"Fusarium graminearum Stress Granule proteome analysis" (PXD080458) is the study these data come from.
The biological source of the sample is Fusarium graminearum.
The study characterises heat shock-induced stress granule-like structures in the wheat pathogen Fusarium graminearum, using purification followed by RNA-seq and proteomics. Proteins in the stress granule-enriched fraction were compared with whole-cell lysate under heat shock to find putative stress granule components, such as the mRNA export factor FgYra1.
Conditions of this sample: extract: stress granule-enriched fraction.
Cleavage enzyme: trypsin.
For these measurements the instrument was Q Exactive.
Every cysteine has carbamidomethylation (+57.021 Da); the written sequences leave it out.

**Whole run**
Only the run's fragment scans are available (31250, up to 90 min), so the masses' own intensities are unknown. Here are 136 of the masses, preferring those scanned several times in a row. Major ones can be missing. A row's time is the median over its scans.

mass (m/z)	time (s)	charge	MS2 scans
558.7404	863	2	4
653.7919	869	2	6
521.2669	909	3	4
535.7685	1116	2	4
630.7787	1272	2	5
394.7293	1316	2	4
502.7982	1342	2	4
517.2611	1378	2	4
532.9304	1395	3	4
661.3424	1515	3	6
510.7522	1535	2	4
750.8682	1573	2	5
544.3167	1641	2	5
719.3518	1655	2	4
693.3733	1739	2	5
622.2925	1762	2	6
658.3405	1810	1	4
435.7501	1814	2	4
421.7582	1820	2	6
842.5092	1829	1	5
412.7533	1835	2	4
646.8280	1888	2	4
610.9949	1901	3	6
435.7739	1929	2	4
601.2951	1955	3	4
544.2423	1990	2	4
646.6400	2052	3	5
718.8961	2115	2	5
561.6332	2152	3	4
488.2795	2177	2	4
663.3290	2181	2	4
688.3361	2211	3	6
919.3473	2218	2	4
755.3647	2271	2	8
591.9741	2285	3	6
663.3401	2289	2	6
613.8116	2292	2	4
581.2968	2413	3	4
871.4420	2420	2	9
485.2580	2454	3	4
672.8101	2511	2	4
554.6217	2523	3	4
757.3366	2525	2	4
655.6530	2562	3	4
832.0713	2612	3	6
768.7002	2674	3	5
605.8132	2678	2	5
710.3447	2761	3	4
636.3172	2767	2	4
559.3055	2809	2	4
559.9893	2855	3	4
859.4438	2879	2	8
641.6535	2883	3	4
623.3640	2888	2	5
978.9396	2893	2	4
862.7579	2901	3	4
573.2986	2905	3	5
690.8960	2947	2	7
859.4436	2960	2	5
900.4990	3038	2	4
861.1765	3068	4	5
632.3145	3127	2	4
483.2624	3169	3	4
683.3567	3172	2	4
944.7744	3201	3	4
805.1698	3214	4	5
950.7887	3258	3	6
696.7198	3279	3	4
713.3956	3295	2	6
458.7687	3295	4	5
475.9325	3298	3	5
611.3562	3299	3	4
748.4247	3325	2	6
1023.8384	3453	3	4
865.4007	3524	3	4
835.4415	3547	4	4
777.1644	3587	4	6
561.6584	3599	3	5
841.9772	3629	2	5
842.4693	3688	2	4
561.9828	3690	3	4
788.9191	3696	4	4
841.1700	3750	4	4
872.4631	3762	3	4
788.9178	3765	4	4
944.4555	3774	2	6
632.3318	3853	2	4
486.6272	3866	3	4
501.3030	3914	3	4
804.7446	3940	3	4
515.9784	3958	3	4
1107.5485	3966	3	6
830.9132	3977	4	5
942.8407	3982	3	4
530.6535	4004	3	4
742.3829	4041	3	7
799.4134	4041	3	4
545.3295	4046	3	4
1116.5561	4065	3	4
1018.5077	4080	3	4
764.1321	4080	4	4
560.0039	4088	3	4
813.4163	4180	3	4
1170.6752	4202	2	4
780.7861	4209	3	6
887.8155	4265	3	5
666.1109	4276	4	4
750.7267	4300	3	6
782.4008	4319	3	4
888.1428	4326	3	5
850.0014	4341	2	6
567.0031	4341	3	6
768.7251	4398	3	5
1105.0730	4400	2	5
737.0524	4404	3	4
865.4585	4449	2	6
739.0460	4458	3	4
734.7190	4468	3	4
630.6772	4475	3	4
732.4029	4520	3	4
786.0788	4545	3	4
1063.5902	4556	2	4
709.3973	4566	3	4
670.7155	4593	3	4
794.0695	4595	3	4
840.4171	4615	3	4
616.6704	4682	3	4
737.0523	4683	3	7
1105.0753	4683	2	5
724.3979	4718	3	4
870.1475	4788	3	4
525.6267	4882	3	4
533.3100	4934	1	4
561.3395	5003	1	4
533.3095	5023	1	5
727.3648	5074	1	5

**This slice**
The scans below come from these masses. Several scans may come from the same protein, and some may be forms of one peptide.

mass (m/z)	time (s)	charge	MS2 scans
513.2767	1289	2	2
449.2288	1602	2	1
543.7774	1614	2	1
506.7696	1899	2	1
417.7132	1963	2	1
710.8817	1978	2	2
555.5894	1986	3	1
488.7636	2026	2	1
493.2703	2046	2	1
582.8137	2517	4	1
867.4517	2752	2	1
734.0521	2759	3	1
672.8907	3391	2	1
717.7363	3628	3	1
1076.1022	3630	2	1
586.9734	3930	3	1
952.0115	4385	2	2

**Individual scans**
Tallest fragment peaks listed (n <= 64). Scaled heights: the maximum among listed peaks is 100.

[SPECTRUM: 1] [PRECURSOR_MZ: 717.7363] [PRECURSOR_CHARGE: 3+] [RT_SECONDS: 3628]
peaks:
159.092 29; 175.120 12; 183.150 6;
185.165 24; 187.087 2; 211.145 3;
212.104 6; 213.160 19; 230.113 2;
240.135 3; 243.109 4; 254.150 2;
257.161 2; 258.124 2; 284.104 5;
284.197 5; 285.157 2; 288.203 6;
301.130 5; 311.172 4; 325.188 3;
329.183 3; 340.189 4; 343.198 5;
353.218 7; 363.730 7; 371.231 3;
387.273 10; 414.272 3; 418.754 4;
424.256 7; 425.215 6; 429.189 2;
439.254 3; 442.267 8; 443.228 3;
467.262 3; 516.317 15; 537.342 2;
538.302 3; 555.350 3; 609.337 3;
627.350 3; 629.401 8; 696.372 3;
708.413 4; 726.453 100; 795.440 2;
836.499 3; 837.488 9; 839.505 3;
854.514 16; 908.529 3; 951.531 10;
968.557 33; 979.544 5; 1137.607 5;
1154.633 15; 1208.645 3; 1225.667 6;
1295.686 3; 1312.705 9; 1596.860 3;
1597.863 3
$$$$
Matched peaks: y1 175.120 | y2 288.203 | y3 387.273 | y4 516.317 | y5 629.401 | y6 726.453 | y6²⁺ 363.730 | y7 854.514 | y8 968.557 | y9 1154.633 | y10 1225.667 | y11 1312.705 | y15 1596.860 | b2 213.160 | b3 284.197 | b4 371.231 | b5 442.267 | b6 555.350 | b10 839.505 | y7-H2O 836.499 | y7-NH3 837.488 | y7-H2O²⁺ 418.754 | y8-NH3 951.531 | y9-NH3 1137.607 | y10-NH3 1208.645 | y11-NH3 1295.686 | b4-H2O 353.218 | b5-H2O 424.256 | b6-H2O 537.342 | b9-H2O 708.413 | b11-H2O 908.529 | a2 185.165 | a5 414.272 | internal-PI-CO 183.150 | internal-PI 211.145 | internal-ASA-H2O 212.104 | internal-ASA 230.113 | internal-NQ 243.109 | internal-AW 258.124 | internal-LGGG 285.157 | internal-WN 301.130 | internal-SALG 329.183 | internal-PIE 340.189 | internal-IASA 343.198 | internal-WNQ 429.189 | internal-PIEV 439.254 | imm(W) 159.092 | y15 iso1 1597.863
ID: VIASALGGGLSAWNQPIEVIR
Match confidence: 0.99

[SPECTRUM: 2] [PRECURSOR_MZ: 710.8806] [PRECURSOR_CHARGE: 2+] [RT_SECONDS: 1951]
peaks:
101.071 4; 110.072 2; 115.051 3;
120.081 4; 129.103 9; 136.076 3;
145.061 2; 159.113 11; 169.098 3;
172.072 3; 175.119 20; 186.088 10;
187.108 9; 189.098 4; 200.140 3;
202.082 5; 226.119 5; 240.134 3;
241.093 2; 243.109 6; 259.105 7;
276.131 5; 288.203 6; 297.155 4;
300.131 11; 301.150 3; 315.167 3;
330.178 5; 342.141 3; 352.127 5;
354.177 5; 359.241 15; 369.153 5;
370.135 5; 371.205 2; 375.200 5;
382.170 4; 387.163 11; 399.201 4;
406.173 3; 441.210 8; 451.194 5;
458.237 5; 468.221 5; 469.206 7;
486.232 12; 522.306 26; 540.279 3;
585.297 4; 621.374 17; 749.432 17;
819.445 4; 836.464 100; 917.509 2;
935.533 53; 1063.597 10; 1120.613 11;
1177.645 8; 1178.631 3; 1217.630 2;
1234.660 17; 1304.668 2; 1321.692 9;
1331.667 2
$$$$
Matched peaks: y1 175.119 | y2 288.203 | y3 359.241 | y4 522.306 | y5 621.374 | y6 749.432 | y7 836.464 | y8 935.533 | y9 1063.597 | y10 1120.613 | y11 1177.645 | y12 1234.660 | y13 1321.692 | b2 187.108 | b4 301.150 | b6 486.232 | b7 585.297 | y7-NH3 819.445 | y12-NH3 1217.630 | y13-NH3 1304.668 | b2-H2O 169.098 | b3-H2O 226.119 | b6-H2O 468.221 | b6-NH3 469.206 | a2 159.113 | a6 458.237 | internal-GG 115.051 | internal-SG 145.061 | internal-GGG 172.072 | internal-GQ 186.088 | internal-SGG 202.082 | internal-GGQ 243.109 | internal-SGGG 259.105 | internal-QVS-H2O 297.155 | internal-GGGQ 300.131 | internal-QVS 315.167 | imm(Q) 101.071 | imm(Y) 136.076
ID: VSGGGQVSQVYAIR
Match confidence: 0.99

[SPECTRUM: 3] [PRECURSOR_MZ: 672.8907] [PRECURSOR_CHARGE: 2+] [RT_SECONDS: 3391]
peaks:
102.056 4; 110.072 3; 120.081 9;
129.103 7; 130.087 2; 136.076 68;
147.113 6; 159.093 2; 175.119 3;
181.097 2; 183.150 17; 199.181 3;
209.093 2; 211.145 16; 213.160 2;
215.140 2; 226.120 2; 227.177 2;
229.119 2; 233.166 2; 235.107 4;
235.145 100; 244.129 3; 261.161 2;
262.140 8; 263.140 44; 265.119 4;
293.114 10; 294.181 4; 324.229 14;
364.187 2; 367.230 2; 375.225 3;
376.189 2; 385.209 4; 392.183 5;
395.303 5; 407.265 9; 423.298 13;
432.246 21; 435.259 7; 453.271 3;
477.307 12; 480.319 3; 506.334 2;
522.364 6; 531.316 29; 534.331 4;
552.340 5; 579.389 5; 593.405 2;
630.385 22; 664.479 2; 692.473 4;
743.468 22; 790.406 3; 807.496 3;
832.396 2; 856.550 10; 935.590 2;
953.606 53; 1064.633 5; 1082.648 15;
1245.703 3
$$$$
Matched peaks: y1 147.113 | y2 262.140 | y3 375.225 | y4 432.246 | y5 531.316 | y6 630.385 | y7 743.468 | y8 856.550 | y9 953.606 | y9²⁺ 477.307 | y10 1082.648 | y11 1245.703 | b2 263.140 | b3 392.183 | y1-H2O 129.103 | y1-NH3 130.087 | y2-H2O 244.129 | y9-H2O 935.590 | y10-H2O 1064.633 | a2 235.145 | a3 364.187 | internal-PL-CO 183.150 | internal-LL-CO 199.181 | internal-PL 211.145 | internal-LV 213.160 | internal-LL 227.177 | internal-LD 229.119 | internal-YE-CO 265.119 | internal-YE 293.114 | internal-PLL 324.229 | internal-VGLD 385.209 | internal-PLLV 423.298 | internal-EPLL 453.271 | internal-PLLVV 522.364 | internal-PLLVVG 579.389 | imm(E) 102.056 | imm(Y) 136.076
ID: VYEPLLVVGLDK
Match confidence: 0.99

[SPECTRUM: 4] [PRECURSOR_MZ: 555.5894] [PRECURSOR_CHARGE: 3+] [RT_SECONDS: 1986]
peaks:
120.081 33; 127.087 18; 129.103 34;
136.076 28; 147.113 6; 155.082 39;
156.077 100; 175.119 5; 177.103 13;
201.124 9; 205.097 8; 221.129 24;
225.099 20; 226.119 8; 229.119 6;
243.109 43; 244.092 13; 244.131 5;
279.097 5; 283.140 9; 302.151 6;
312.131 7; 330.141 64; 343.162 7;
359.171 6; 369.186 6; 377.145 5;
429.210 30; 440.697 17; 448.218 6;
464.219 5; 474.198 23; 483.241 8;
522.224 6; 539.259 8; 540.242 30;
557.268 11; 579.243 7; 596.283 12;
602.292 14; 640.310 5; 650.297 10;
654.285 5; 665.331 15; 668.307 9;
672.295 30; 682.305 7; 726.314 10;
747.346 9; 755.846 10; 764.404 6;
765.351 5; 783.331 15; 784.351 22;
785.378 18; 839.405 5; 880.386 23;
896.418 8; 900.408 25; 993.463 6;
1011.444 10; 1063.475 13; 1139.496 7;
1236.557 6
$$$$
Matched peaks: none made
ID: no reliable match

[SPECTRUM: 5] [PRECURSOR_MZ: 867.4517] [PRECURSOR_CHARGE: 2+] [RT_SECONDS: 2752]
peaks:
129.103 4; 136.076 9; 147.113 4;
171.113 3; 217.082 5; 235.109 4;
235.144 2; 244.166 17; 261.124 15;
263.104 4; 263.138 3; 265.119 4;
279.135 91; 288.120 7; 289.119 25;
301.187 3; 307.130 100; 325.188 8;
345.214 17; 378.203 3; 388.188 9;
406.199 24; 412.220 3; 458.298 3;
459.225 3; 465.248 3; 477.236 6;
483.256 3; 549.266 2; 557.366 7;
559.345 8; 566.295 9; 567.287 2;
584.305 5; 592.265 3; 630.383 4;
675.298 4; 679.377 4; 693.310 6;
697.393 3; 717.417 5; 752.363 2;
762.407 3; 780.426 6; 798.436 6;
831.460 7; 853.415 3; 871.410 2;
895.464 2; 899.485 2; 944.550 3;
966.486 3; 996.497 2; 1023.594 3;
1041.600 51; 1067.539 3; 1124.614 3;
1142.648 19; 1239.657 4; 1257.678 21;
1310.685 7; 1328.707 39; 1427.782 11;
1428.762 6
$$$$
Matched peaks: none made
ID: none found

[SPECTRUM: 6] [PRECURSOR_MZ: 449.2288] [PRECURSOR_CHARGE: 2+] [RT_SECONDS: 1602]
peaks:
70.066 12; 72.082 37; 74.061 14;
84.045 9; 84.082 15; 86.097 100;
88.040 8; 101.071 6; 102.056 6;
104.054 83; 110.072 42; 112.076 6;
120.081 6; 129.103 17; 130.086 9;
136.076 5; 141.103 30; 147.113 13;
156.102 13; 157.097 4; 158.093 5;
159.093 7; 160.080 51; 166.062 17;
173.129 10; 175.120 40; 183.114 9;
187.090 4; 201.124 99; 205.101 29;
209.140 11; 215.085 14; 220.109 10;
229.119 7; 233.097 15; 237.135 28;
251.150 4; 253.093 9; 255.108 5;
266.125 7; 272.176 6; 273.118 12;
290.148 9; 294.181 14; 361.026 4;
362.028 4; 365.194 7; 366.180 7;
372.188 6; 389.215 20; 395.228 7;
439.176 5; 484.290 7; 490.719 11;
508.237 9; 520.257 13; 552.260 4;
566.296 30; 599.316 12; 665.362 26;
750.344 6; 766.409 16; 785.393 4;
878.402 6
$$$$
Matched peaks: y1 147.113 | y2 294.181 | y3 395.228 | y5 566.296 | y6 665.362 | y7 766.409 | b2 233.097 | y1-H2O 129.103 | y1-NH3 130.086 | b2-H2O 215.085 | a2 205.101 | internal-GNT-H2O 255.108 | internal-GNT 273.118 | internal-TVGN 372.188 | imm(V) 72.082 | imm(T) 74.061 | imm(K-NH3) 84.082 | imm(M) 104.054 | imm(F) 120.081
ID: MTVGNTFK
Match confidence: 0.99
Apparently also in the isolation window: LWDHLSK (2+, m/z 449.74): y4 484.290 | b4 552.260 | y5 599.316 | y6 785.393

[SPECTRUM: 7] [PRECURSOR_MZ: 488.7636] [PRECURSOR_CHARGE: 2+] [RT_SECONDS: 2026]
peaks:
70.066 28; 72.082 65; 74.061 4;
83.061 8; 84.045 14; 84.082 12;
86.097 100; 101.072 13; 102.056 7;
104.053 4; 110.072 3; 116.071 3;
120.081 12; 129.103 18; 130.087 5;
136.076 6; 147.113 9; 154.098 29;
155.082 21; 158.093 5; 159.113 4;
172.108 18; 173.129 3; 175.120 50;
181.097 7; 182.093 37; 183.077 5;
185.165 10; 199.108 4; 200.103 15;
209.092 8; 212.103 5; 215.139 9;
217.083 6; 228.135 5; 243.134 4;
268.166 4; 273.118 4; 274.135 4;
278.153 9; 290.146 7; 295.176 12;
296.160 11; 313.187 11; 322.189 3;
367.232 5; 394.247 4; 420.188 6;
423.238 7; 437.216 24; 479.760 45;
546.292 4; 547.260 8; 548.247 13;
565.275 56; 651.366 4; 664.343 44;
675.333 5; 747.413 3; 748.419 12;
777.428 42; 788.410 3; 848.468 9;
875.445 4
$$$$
Matched peaks: y1 175.120 | y2 290.146 | y3 437.216 | y4 565.275 | y5 664.343 | y6 777.428 | y7 848.468 | b2 200.103 | b3 313.187 | y1-NH3 158.093 | y2-NH3 273.118 | y3-NH3 420.188 | y4-H2O 547.260 | y4-NH3 548.247 | y4-H2O²⁺ 274.135 | b2-H2O 182.093 | b2-NH3 183.077 | b3-H2O 295.176 | b3-NH3 296.160 | b4-H2O 394.247 | a1 101.072 | a2 172.108 | p-H2O²⁺ 479.760 | internal-VQ 228.135 | imm(V) 72.082 | imm(Q-NH3) 84.045 | imm(L/I) 86.097 | imm(F) 120.081
ID: QALVQFDR
Match confidence: 0.99

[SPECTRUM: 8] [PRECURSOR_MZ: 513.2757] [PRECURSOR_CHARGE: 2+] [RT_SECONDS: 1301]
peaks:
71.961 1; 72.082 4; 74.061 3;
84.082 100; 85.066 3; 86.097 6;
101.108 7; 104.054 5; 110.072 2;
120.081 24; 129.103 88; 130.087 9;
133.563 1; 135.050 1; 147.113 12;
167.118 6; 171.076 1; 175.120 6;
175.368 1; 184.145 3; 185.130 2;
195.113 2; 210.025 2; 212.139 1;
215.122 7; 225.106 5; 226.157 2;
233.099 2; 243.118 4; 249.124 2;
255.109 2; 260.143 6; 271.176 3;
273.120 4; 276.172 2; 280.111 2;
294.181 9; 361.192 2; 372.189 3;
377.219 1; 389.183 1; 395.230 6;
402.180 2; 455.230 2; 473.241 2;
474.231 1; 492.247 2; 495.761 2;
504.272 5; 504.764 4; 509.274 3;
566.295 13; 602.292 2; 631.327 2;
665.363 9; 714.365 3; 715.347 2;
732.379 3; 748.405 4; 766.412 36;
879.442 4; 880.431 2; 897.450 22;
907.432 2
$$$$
Relative to scan 6, the neutral mass is about 128.09 Da heavier. Recurring here: that scan's y1, y2, y3, y5, y6 and y7. Moved by the same mass: that scan's b2 to 361.192 (b3 here).
Matched peaks: y1 147.113 | y2 294.181 | y3 395.230 | y4 509.274 | y5 566.295 | y6 665.363 | y7 766.412 | y8 897.450 | b2 260.143 | b3 361.192 | b6 631.327 | b7 732.379 | b8 879.442 | y1-H2O 129.103 | y1-NH3 130.087 | y2-H2O 276.172 | y3-H2O 377.219 | y4-NH3 492.247 | y7-H2O 748.405 | y8-NH3 880.431 | b2-NH3 243.118 | b7-H2O 714.365 | b7-NH3 715.347 | a1 101.108 | p-H2O²⁺ 504.272 | p-NH3²⁺ 504.764 | internal-TF 249.124 | internal-GNT-H2O 255.109 | internal-GNT 273.120 | internal-TVGN 372.189 | imm(V) 72.082 | imm(T) 74.061 | imm(K-NH3) 84.082 | imm(M) 104.054 | imm(F) 120.081
ID: KMTVGNTFK
Match confidence: 0.99

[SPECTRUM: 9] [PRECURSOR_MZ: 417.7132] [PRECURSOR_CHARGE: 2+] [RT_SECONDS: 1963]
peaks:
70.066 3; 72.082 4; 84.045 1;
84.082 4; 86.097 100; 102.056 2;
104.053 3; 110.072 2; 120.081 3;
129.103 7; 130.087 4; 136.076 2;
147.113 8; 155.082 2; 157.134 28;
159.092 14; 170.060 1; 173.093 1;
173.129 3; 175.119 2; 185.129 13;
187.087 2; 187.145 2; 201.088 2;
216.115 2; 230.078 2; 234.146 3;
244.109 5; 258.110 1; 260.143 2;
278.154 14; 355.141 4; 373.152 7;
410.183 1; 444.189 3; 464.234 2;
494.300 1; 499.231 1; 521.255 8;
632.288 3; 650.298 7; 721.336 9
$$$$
Matched peaks: y1 147.113 | y2 278.154 | y3 464.234 | y4 521.255 | y5 650.298 | y6 721.336 | b2 185.129 | y1-H2O 129.103 | y1-NH3 130.087 | y2-H2O 260.143 | y5-H2O 632.288 | a2 157.134 | internal-AE-CO 173.093 | internal-AE 201.088 | internal-GW-CO 216.115 | internal-GW 244.109 | internal-AEG 258.110 | internal-EGW-H2O 355.141 | internal-EGW 373.152 | internal-AEGW 444.189 | imm(E-H2O) 84.045 | imm(K-NH3) 84.082 | imm(L/I) 86.097 | imm(E) 102.056 | imm(M) 104.053 | imm(W) 159.092
ID: LAEGWMK
Match confidence: 0.99

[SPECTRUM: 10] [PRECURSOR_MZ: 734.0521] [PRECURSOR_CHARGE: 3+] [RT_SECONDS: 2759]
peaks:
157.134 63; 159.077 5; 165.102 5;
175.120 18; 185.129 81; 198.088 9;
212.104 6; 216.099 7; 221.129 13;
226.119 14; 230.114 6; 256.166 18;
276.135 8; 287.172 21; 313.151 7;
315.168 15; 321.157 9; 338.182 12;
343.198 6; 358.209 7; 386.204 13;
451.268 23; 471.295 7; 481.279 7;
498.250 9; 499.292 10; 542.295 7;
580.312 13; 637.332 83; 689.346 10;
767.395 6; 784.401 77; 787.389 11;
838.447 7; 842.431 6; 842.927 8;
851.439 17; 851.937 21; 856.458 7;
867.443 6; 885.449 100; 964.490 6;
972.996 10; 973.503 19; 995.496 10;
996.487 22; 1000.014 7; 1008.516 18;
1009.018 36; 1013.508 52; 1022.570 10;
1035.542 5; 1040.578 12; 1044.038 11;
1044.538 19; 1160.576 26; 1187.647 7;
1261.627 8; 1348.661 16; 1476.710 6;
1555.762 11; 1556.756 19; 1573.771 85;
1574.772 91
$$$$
Matched peaks: y1 175.120 | y2 338.182 | y3 451.268 | y4 580.312 | y5 637.332 | y6 784.401 | y7 885.449 | y8 1013.508 | y9 1160.576 | y10 1261.627 | y11 1348.661 | y12 1476.710 | y13 1573.771 | y13²⁺ 787.389 | y14²⁺ 851.439 | y17²⁺ 972.996 | y18²⁺ 1008.516 | y19²⁺ 1044.038 | b2 185.129 | b3 256.166 | b4 343.198 | b6 499.292 | b11 1040.578 | b12 1187.647 | y2-NH3 321.157 | y7-H2O 867.443 | y8-H2O 995.496 | y8-NH3 996.487 | y8-H2O²⁺ 498.250 | y13-H2O 1555.762 | y13-NH3 1556.756 | y14-H2O²⁺ 842.431 | y14-NH3²⁺ 842.927 | y17-NH3²⁺ 964.490 | b6-H2O 481.279 | b11-H2O 1022.570 | a2 157.134 | a6 471.295 | internal-AS 159.077 | internal-QS-H2O 198.088 | internal-QT-H2O 212.104 | internal-QS 216.099 | internal-PQ 226.119 | internal-QT 230.114 | internal-FQ 276.135 | internal-PQS 313.151 | internal-ASGV 315.168 | y14²⁺ iso1 851.937 | y17²⁺ iso1 973.503 | y18²⁺ iso1 1009.018 | y19²⁺ iso1 1044.538 | y13 iso1 1574.772
ID: LAASGVKPQSTFQTFGEIYR
Match confidence: 0.99

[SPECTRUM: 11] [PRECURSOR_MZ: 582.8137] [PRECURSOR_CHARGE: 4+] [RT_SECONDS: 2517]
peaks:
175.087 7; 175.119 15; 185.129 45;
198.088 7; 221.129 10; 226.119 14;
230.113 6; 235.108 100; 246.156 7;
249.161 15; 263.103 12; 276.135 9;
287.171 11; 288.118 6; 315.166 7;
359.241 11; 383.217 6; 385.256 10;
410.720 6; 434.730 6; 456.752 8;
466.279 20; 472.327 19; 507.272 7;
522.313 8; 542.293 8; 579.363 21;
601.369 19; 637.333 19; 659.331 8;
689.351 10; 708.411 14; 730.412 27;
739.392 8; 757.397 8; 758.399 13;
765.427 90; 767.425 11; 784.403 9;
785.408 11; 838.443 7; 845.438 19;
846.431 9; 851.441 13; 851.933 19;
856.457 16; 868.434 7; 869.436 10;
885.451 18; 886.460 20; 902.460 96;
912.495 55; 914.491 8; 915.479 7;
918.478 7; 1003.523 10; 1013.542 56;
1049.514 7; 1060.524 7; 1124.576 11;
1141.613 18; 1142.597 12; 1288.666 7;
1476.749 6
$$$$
Against scan 10, the neutral mass is about 128.09 Da heavier. Recurring here: scan 10's b2. Moved by the same mass: scan 10's y2 to 466.279 (y3 here), y3 to 579.363 (y4 here), y4 to 708.411 (y5 here), y5 to 765.427 (y6 here), y6 to 912.495 (y7 here).
Matched peaks: y3 466.279 | y4 579.363 | y5 708.411 | y6 765.427 | y6²⁺ 383.217 | y7 912.495 | y7²⁺ 456.752 | y8 1013.542 | y8²⁺ 507.272 | y9 1141.613 | y10 1288.666 | y12 1476.749 | y14²⁺ 851.441 | y15²⁺ 915.479 | b2 185.129 | y9-NH3 1124.576 | internal-AAS 230.113 | internal-ASGV 315.166
ID: LAASGVKPQSTFQTFGEIYRK
Match confidence: 0.99
Apparently also in the isolation window: DFGDEELLAR (2+, m/z 582.78): y1 175.119 | y2 246.156 | b2 263.103 | y3 359.241 | y4 472.327 | y5 601.369 | y6 730.412 | y7 845.438 | y8 902.460

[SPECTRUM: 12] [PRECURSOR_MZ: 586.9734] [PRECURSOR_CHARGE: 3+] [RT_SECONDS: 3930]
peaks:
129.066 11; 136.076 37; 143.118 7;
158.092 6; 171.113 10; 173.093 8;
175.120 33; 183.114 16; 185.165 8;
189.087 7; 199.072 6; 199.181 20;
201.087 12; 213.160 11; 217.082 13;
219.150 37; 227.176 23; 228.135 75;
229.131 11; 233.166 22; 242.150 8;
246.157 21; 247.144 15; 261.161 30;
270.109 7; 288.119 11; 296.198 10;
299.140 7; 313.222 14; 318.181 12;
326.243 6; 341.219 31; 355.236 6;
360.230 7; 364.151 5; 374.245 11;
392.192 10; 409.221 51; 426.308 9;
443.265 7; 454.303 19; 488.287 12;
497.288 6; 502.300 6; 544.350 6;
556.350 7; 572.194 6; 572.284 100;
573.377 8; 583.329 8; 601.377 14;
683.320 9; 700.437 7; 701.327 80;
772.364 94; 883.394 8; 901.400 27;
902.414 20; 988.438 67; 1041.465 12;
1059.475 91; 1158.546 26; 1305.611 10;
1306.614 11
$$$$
Matched peaks: y1 175.120 | y2 246.157 | y3 409.221 | y4 572.284 | y5 701.327 | y6 772.364 | y7 901.400 | y8 988.438 | y9 1059.475 | y10 1158.546 | y11 1305.611 | b2 129.066 | b3 228.135 | b4 341.219 | b5 454.303 | b6 601.377 | b7 700.437 | y1-NH3 158.092 | y2-NH3 229.131 | y3-NH3 392.192 | y5-H2O 683.320 | y7-H2O 883.394 | y9-H2O 1041.465 | a4 313.222 | a5 426.308 | a6 573.377 | internal-AV-CO 143.118 | internal-AV 171.113 | internal-EA-CO 173.093 | internal-VL-CO 185.165 | internal-SE-CO 189.087 | internal-SE-H2O 199.072 | internal-LL-CO 199.181 | internal-EA 201.087 | internal-VL 213.160 | internal-SE 217.082 | internal-FV-CO 219.150 | internal-LL 227.176 | internal-LF-CO 233.166 | internal-FV 247.144 | internal-LF 261.161 | internal-ASE-H2O 270.109 | internal-ASE 288.119 | internal-FVA 318.181 | internal-VLL 326.243 | internal-LFV 360.230 | internal-AEY 364.151 | internal-LLF 374.245 | imm(Y) 136.076 | y11 iso1 1306.614
ID: GAVLLFVASEAEYYAR
Match confidence: 0.99

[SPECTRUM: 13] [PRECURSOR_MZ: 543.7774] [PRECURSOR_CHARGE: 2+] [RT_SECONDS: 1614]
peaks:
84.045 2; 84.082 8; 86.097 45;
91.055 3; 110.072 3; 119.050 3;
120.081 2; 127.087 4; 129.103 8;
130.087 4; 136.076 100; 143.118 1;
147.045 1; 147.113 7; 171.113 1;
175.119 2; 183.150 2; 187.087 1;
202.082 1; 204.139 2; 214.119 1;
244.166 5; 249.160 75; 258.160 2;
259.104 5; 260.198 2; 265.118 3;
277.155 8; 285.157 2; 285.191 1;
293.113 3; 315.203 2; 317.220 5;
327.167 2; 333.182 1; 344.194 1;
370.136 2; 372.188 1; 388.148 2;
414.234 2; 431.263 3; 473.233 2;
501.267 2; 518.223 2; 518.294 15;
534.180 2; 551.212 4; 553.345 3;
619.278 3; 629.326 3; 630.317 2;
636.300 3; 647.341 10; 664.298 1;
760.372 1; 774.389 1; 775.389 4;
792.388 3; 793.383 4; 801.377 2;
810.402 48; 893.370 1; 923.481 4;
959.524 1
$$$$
Matched peaks: y1 147.113 | y2 260.198 | y3 317.220 | y4 431.263 | y5 518.294 | y6 647.341 | y7 810.402 | y8 923.481 | b2 277.155 | y1-H2O 129.103 | y1-NH3 130.087 | y4-NH3 414.234 | y5-NH3 501.267 | y6-H2O 629.326 | y6-NH3 630.317 | y7-H2O 792.388 | a2 249.160 | internal-GI-CO 143.118 | internal-GI 171.113 | internal-SN 202.082 | internal-SNG 259.104 | internal-YE-CO 265.118 | internal-NGI 285.157 | internal-YE 293.113 | internal-SNGI 372.188 | internal-ESNG 388.148 | imm(E-H2O) 84.045 | imm(K-NH3) 84.082 | imm(L/I) 86.097 | imm(Y) 136.076
ID: YIYESNGIK
Match confidence: 0.99

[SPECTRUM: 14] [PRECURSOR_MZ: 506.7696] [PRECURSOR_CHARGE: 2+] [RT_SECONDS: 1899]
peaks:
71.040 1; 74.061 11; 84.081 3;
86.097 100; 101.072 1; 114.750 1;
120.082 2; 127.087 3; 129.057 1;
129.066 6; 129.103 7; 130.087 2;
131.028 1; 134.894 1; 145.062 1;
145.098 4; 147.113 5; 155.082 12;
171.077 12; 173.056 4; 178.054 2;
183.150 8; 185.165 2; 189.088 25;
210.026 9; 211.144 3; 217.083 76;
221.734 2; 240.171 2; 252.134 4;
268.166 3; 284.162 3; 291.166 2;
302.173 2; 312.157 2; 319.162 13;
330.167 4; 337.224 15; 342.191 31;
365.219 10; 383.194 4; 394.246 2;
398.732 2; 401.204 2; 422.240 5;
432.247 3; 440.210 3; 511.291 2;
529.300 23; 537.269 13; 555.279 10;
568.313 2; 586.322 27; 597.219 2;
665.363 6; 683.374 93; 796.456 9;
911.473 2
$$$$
Matched peaks: y1 147.113 | y3 319.162 | y4 432.247 | y5 529.300 | y6 586.322 | y7 683.374 | y7²⁺ 342.191 | y8 796.456 | y8²⁺ 398.732 | b2 217.083 | b3 330.167 | y1-H2O 129.103 | y1-NH3 130.087 | y5-H2O 511.291 | y6-H2O 568.313 | y7-H2O 665.363 | b3-H2O 312.157 | a1 74.061 | a2 189.088 | a3 302.173 | internal-PG-CO 127.087 | internal-GD-CO 145.062 | internal-PG 155.082 | internal-GD 173.056 | internal-LP-CO 183.150 | internal-LP 211.144 | internal-PGP 252.134 | internal-LPG 268.166 | internal-LPGP 365.219 | internal-DLPG 383.194 | internal-PGPIG 422.240 | internal-PGPIGD 537.269 | imm(K-NH3) 84.081 | imm(L/I) 86.097
ID: TDLPGPIGDK
Match confidence: 0.99

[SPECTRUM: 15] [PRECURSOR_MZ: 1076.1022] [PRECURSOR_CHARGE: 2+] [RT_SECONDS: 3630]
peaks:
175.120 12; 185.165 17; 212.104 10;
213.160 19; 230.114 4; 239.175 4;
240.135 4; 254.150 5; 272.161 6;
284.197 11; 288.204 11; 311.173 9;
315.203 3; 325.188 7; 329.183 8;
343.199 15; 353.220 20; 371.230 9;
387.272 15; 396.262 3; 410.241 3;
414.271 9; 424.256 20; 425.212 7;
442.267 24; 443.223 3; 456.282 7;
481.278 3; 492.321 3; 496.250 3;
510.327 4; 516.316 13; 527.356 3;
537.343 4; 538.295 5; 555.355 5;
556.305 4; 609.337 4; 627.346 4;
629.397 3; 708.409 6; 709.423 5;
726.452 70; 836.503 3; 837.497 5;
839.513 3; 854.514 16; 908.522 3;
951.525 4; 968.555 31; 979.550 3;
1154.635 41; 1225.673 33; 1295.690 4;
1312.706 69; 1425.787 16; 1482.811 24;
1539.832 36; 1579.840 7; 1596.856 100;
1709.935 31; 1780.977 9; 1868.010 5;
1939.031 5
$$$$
The same neutral mass as scan 1, in a different charge state and at about the same time. Recurring here: scan 1's y5, y6, y7, y8, y9, y10, y11 and y15.
Matched peaks: y1 175.120 | y2 288.204 | y3 387.272 | y4 516.316 | y5 629.397 | y6 726.452 | y7 854.514 | y8 968.555 | y9 1154.635 | y10 1225.673 | y11 1312.706 | y12 1425.787 | y13 1482.811 | y14 1539.832 | y15 1596.856 | y16 1709.935 | y17 1780.977 | y18 1868.010 | y19 1939.031 | b2 213.160 | b3 284.197 | b4 371.230 | b5 442.267 | b6 555.355 | y6-NH3 709.423 | y7-H2O 836.503 | y8-NH3 951.525 | y15-NH3 1579.840 | b4-H2O 353.220 | b5-H2O 424.256 | b6-H2O 537.343 | b9-H2O 708.409 | b11-H2O 908.522 | a2 185.165 | a5 414.271 | a6 527.356 | internal-ASA-H2O 212.104 | internal-ASA 230.114 | internal-IAS-H2O 254.150 | internal-IAS 272.161 | internal-SALG 329.183 | internal-IASA 343.199
ID: VIASALGGGLSAWNQPIEVIR
Match confidence: 0.99

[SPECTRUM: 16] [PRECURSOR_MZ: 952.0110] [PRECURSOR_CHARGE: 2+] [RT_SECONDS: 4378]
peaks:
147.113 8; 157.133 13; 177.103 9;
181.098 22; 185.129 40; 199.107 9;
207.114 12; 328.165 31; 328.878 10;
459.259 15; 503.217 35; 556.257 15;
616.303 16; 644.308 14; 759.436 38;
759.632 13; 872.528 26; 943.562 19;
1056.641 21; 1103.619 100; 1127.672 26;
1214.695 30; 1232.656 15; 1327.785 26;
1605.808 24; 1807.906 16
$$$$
Matched peaks: none made
ID: unassigned

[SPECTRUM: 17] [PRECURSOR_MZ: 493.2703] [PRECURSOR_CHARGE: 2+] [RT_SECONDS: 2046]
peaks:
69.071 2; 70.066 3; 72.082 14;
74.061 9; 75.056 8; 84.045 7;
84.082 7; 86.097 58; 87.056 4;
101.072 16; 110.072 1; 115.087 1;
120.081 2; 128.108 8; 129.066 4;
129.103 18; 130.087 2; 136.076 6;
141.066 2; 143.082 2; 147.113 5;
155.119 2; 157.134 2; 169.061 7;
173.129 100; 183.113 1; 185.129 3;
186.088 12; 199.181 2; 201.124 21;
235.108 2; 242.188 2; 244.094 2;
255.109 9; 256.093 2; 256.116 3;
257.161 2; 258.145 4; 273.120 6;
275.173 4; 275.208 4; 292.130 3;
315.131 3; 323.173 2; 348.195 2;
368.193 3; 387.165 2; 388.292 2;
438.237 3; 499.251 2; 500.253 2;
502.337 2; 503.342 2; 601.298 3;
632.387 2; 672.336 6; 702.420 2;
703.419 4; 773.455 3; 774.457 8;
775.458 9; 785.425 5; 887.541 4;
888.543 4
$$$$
Matched peaks: y1 147.113 | y2 275.173 | y3 438.237 | y4 601.298 | y5 672.336 | y6 785.425 | b2 201.124 | y1-H2O 129.103 | y1-NH3 130.087 | y2-H2O 257.161 | y2-NH3 258.145 | b2-H2O 183.113 | a2 173.129 | internal-IA-CO 157.134 | internal-IA 185.129 | internal-AY 235.108 | internal-YQ 292.130 | internal-IAY 348.195 | imm(Q-NH3) 84.045 | imm(K-NH3) 84.082 | imm(L/I) 86.097 | imm(Q) 101.072 | imm(Y) 136.076
ID: SLIAYYQK
Match confidence: 0.99

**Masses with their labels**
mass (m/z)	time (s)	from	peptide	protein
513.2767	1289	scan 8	KMTVGNTFK	Uncharacterized protein (A0A2H3FWL2)
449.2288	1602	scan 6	MTVGNTFK	Uncharacterized protein (A0A2H3FWL2)
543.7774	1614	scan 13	YIYESNGIK	Uncharacterized protein (A0A2H3FWL2)
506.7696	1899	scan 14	TDLPGPIGDK	Uncharacterized protein (A0A2H3FWL2)
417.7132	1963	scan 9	LAEGWMK	Uncharacterized protein (A0A2H3FWL2)
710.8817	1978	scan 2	VSGGGQVSQVYAIR	40S ribosomal protein S16 (A0A4U9F8F6)
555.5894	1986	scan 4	unknown	-
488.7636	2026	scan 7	QALVQFDR	40S ribosomal protein S16 (A0A4U9F8F6)
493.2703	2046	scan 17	SLIAYYQK	40S ribosomal protein S16 (A0A4U9F8F6)
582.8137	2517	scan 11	LAASGVKPQSTFQTFGEIYRK	Uncharacterized protein (A0A2H3FWL2)
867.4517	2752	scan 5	unknown	-
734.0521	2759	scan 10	LAASGVKPQSTFQTFGEIYR	Uncharacterized protein (A0A2H3FWL2)
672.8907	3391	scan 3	VYEPLLVVGLDK	40S ribosomal protein S16 (A0A4U9F8F6)
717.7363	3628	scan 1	VIASALGGGLSAWNQPIEVIR	Uncharacterized protein (A0A2H3FWL2)
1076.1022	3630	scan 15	VIASALGGGLSAWNQPIEVIR	Uncharacterized protein (A0A2H3FWL2)
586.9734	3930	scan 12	GAVLLFVASEAEYYAR	Uncharacterized protein (A0A2H3FWL2)
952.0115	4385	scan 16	unknown	-

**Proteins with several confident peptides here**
- Scans 1, 6, 8, 9, 10, 11, 12, 13, 14 and 15: 9 peptides of Uncharacterized protein (FUG_LOCUS580702, A0A2H3FWL2, Gibberella zeae). These scans cover residues 6-15, 92-107, 149-169, 199-205, 222-242 and 257-274 of its 317 residues.
- Scans 2, 3, 7 and 17: 4 peptides of 40S ribosomal protein S16 (FUG_LOCUS416521, A0A4U9F8F6, Gibberella zeae). These scans cover residues 104-115, 125-138, 144-151 and 163-170 of its 199 residues.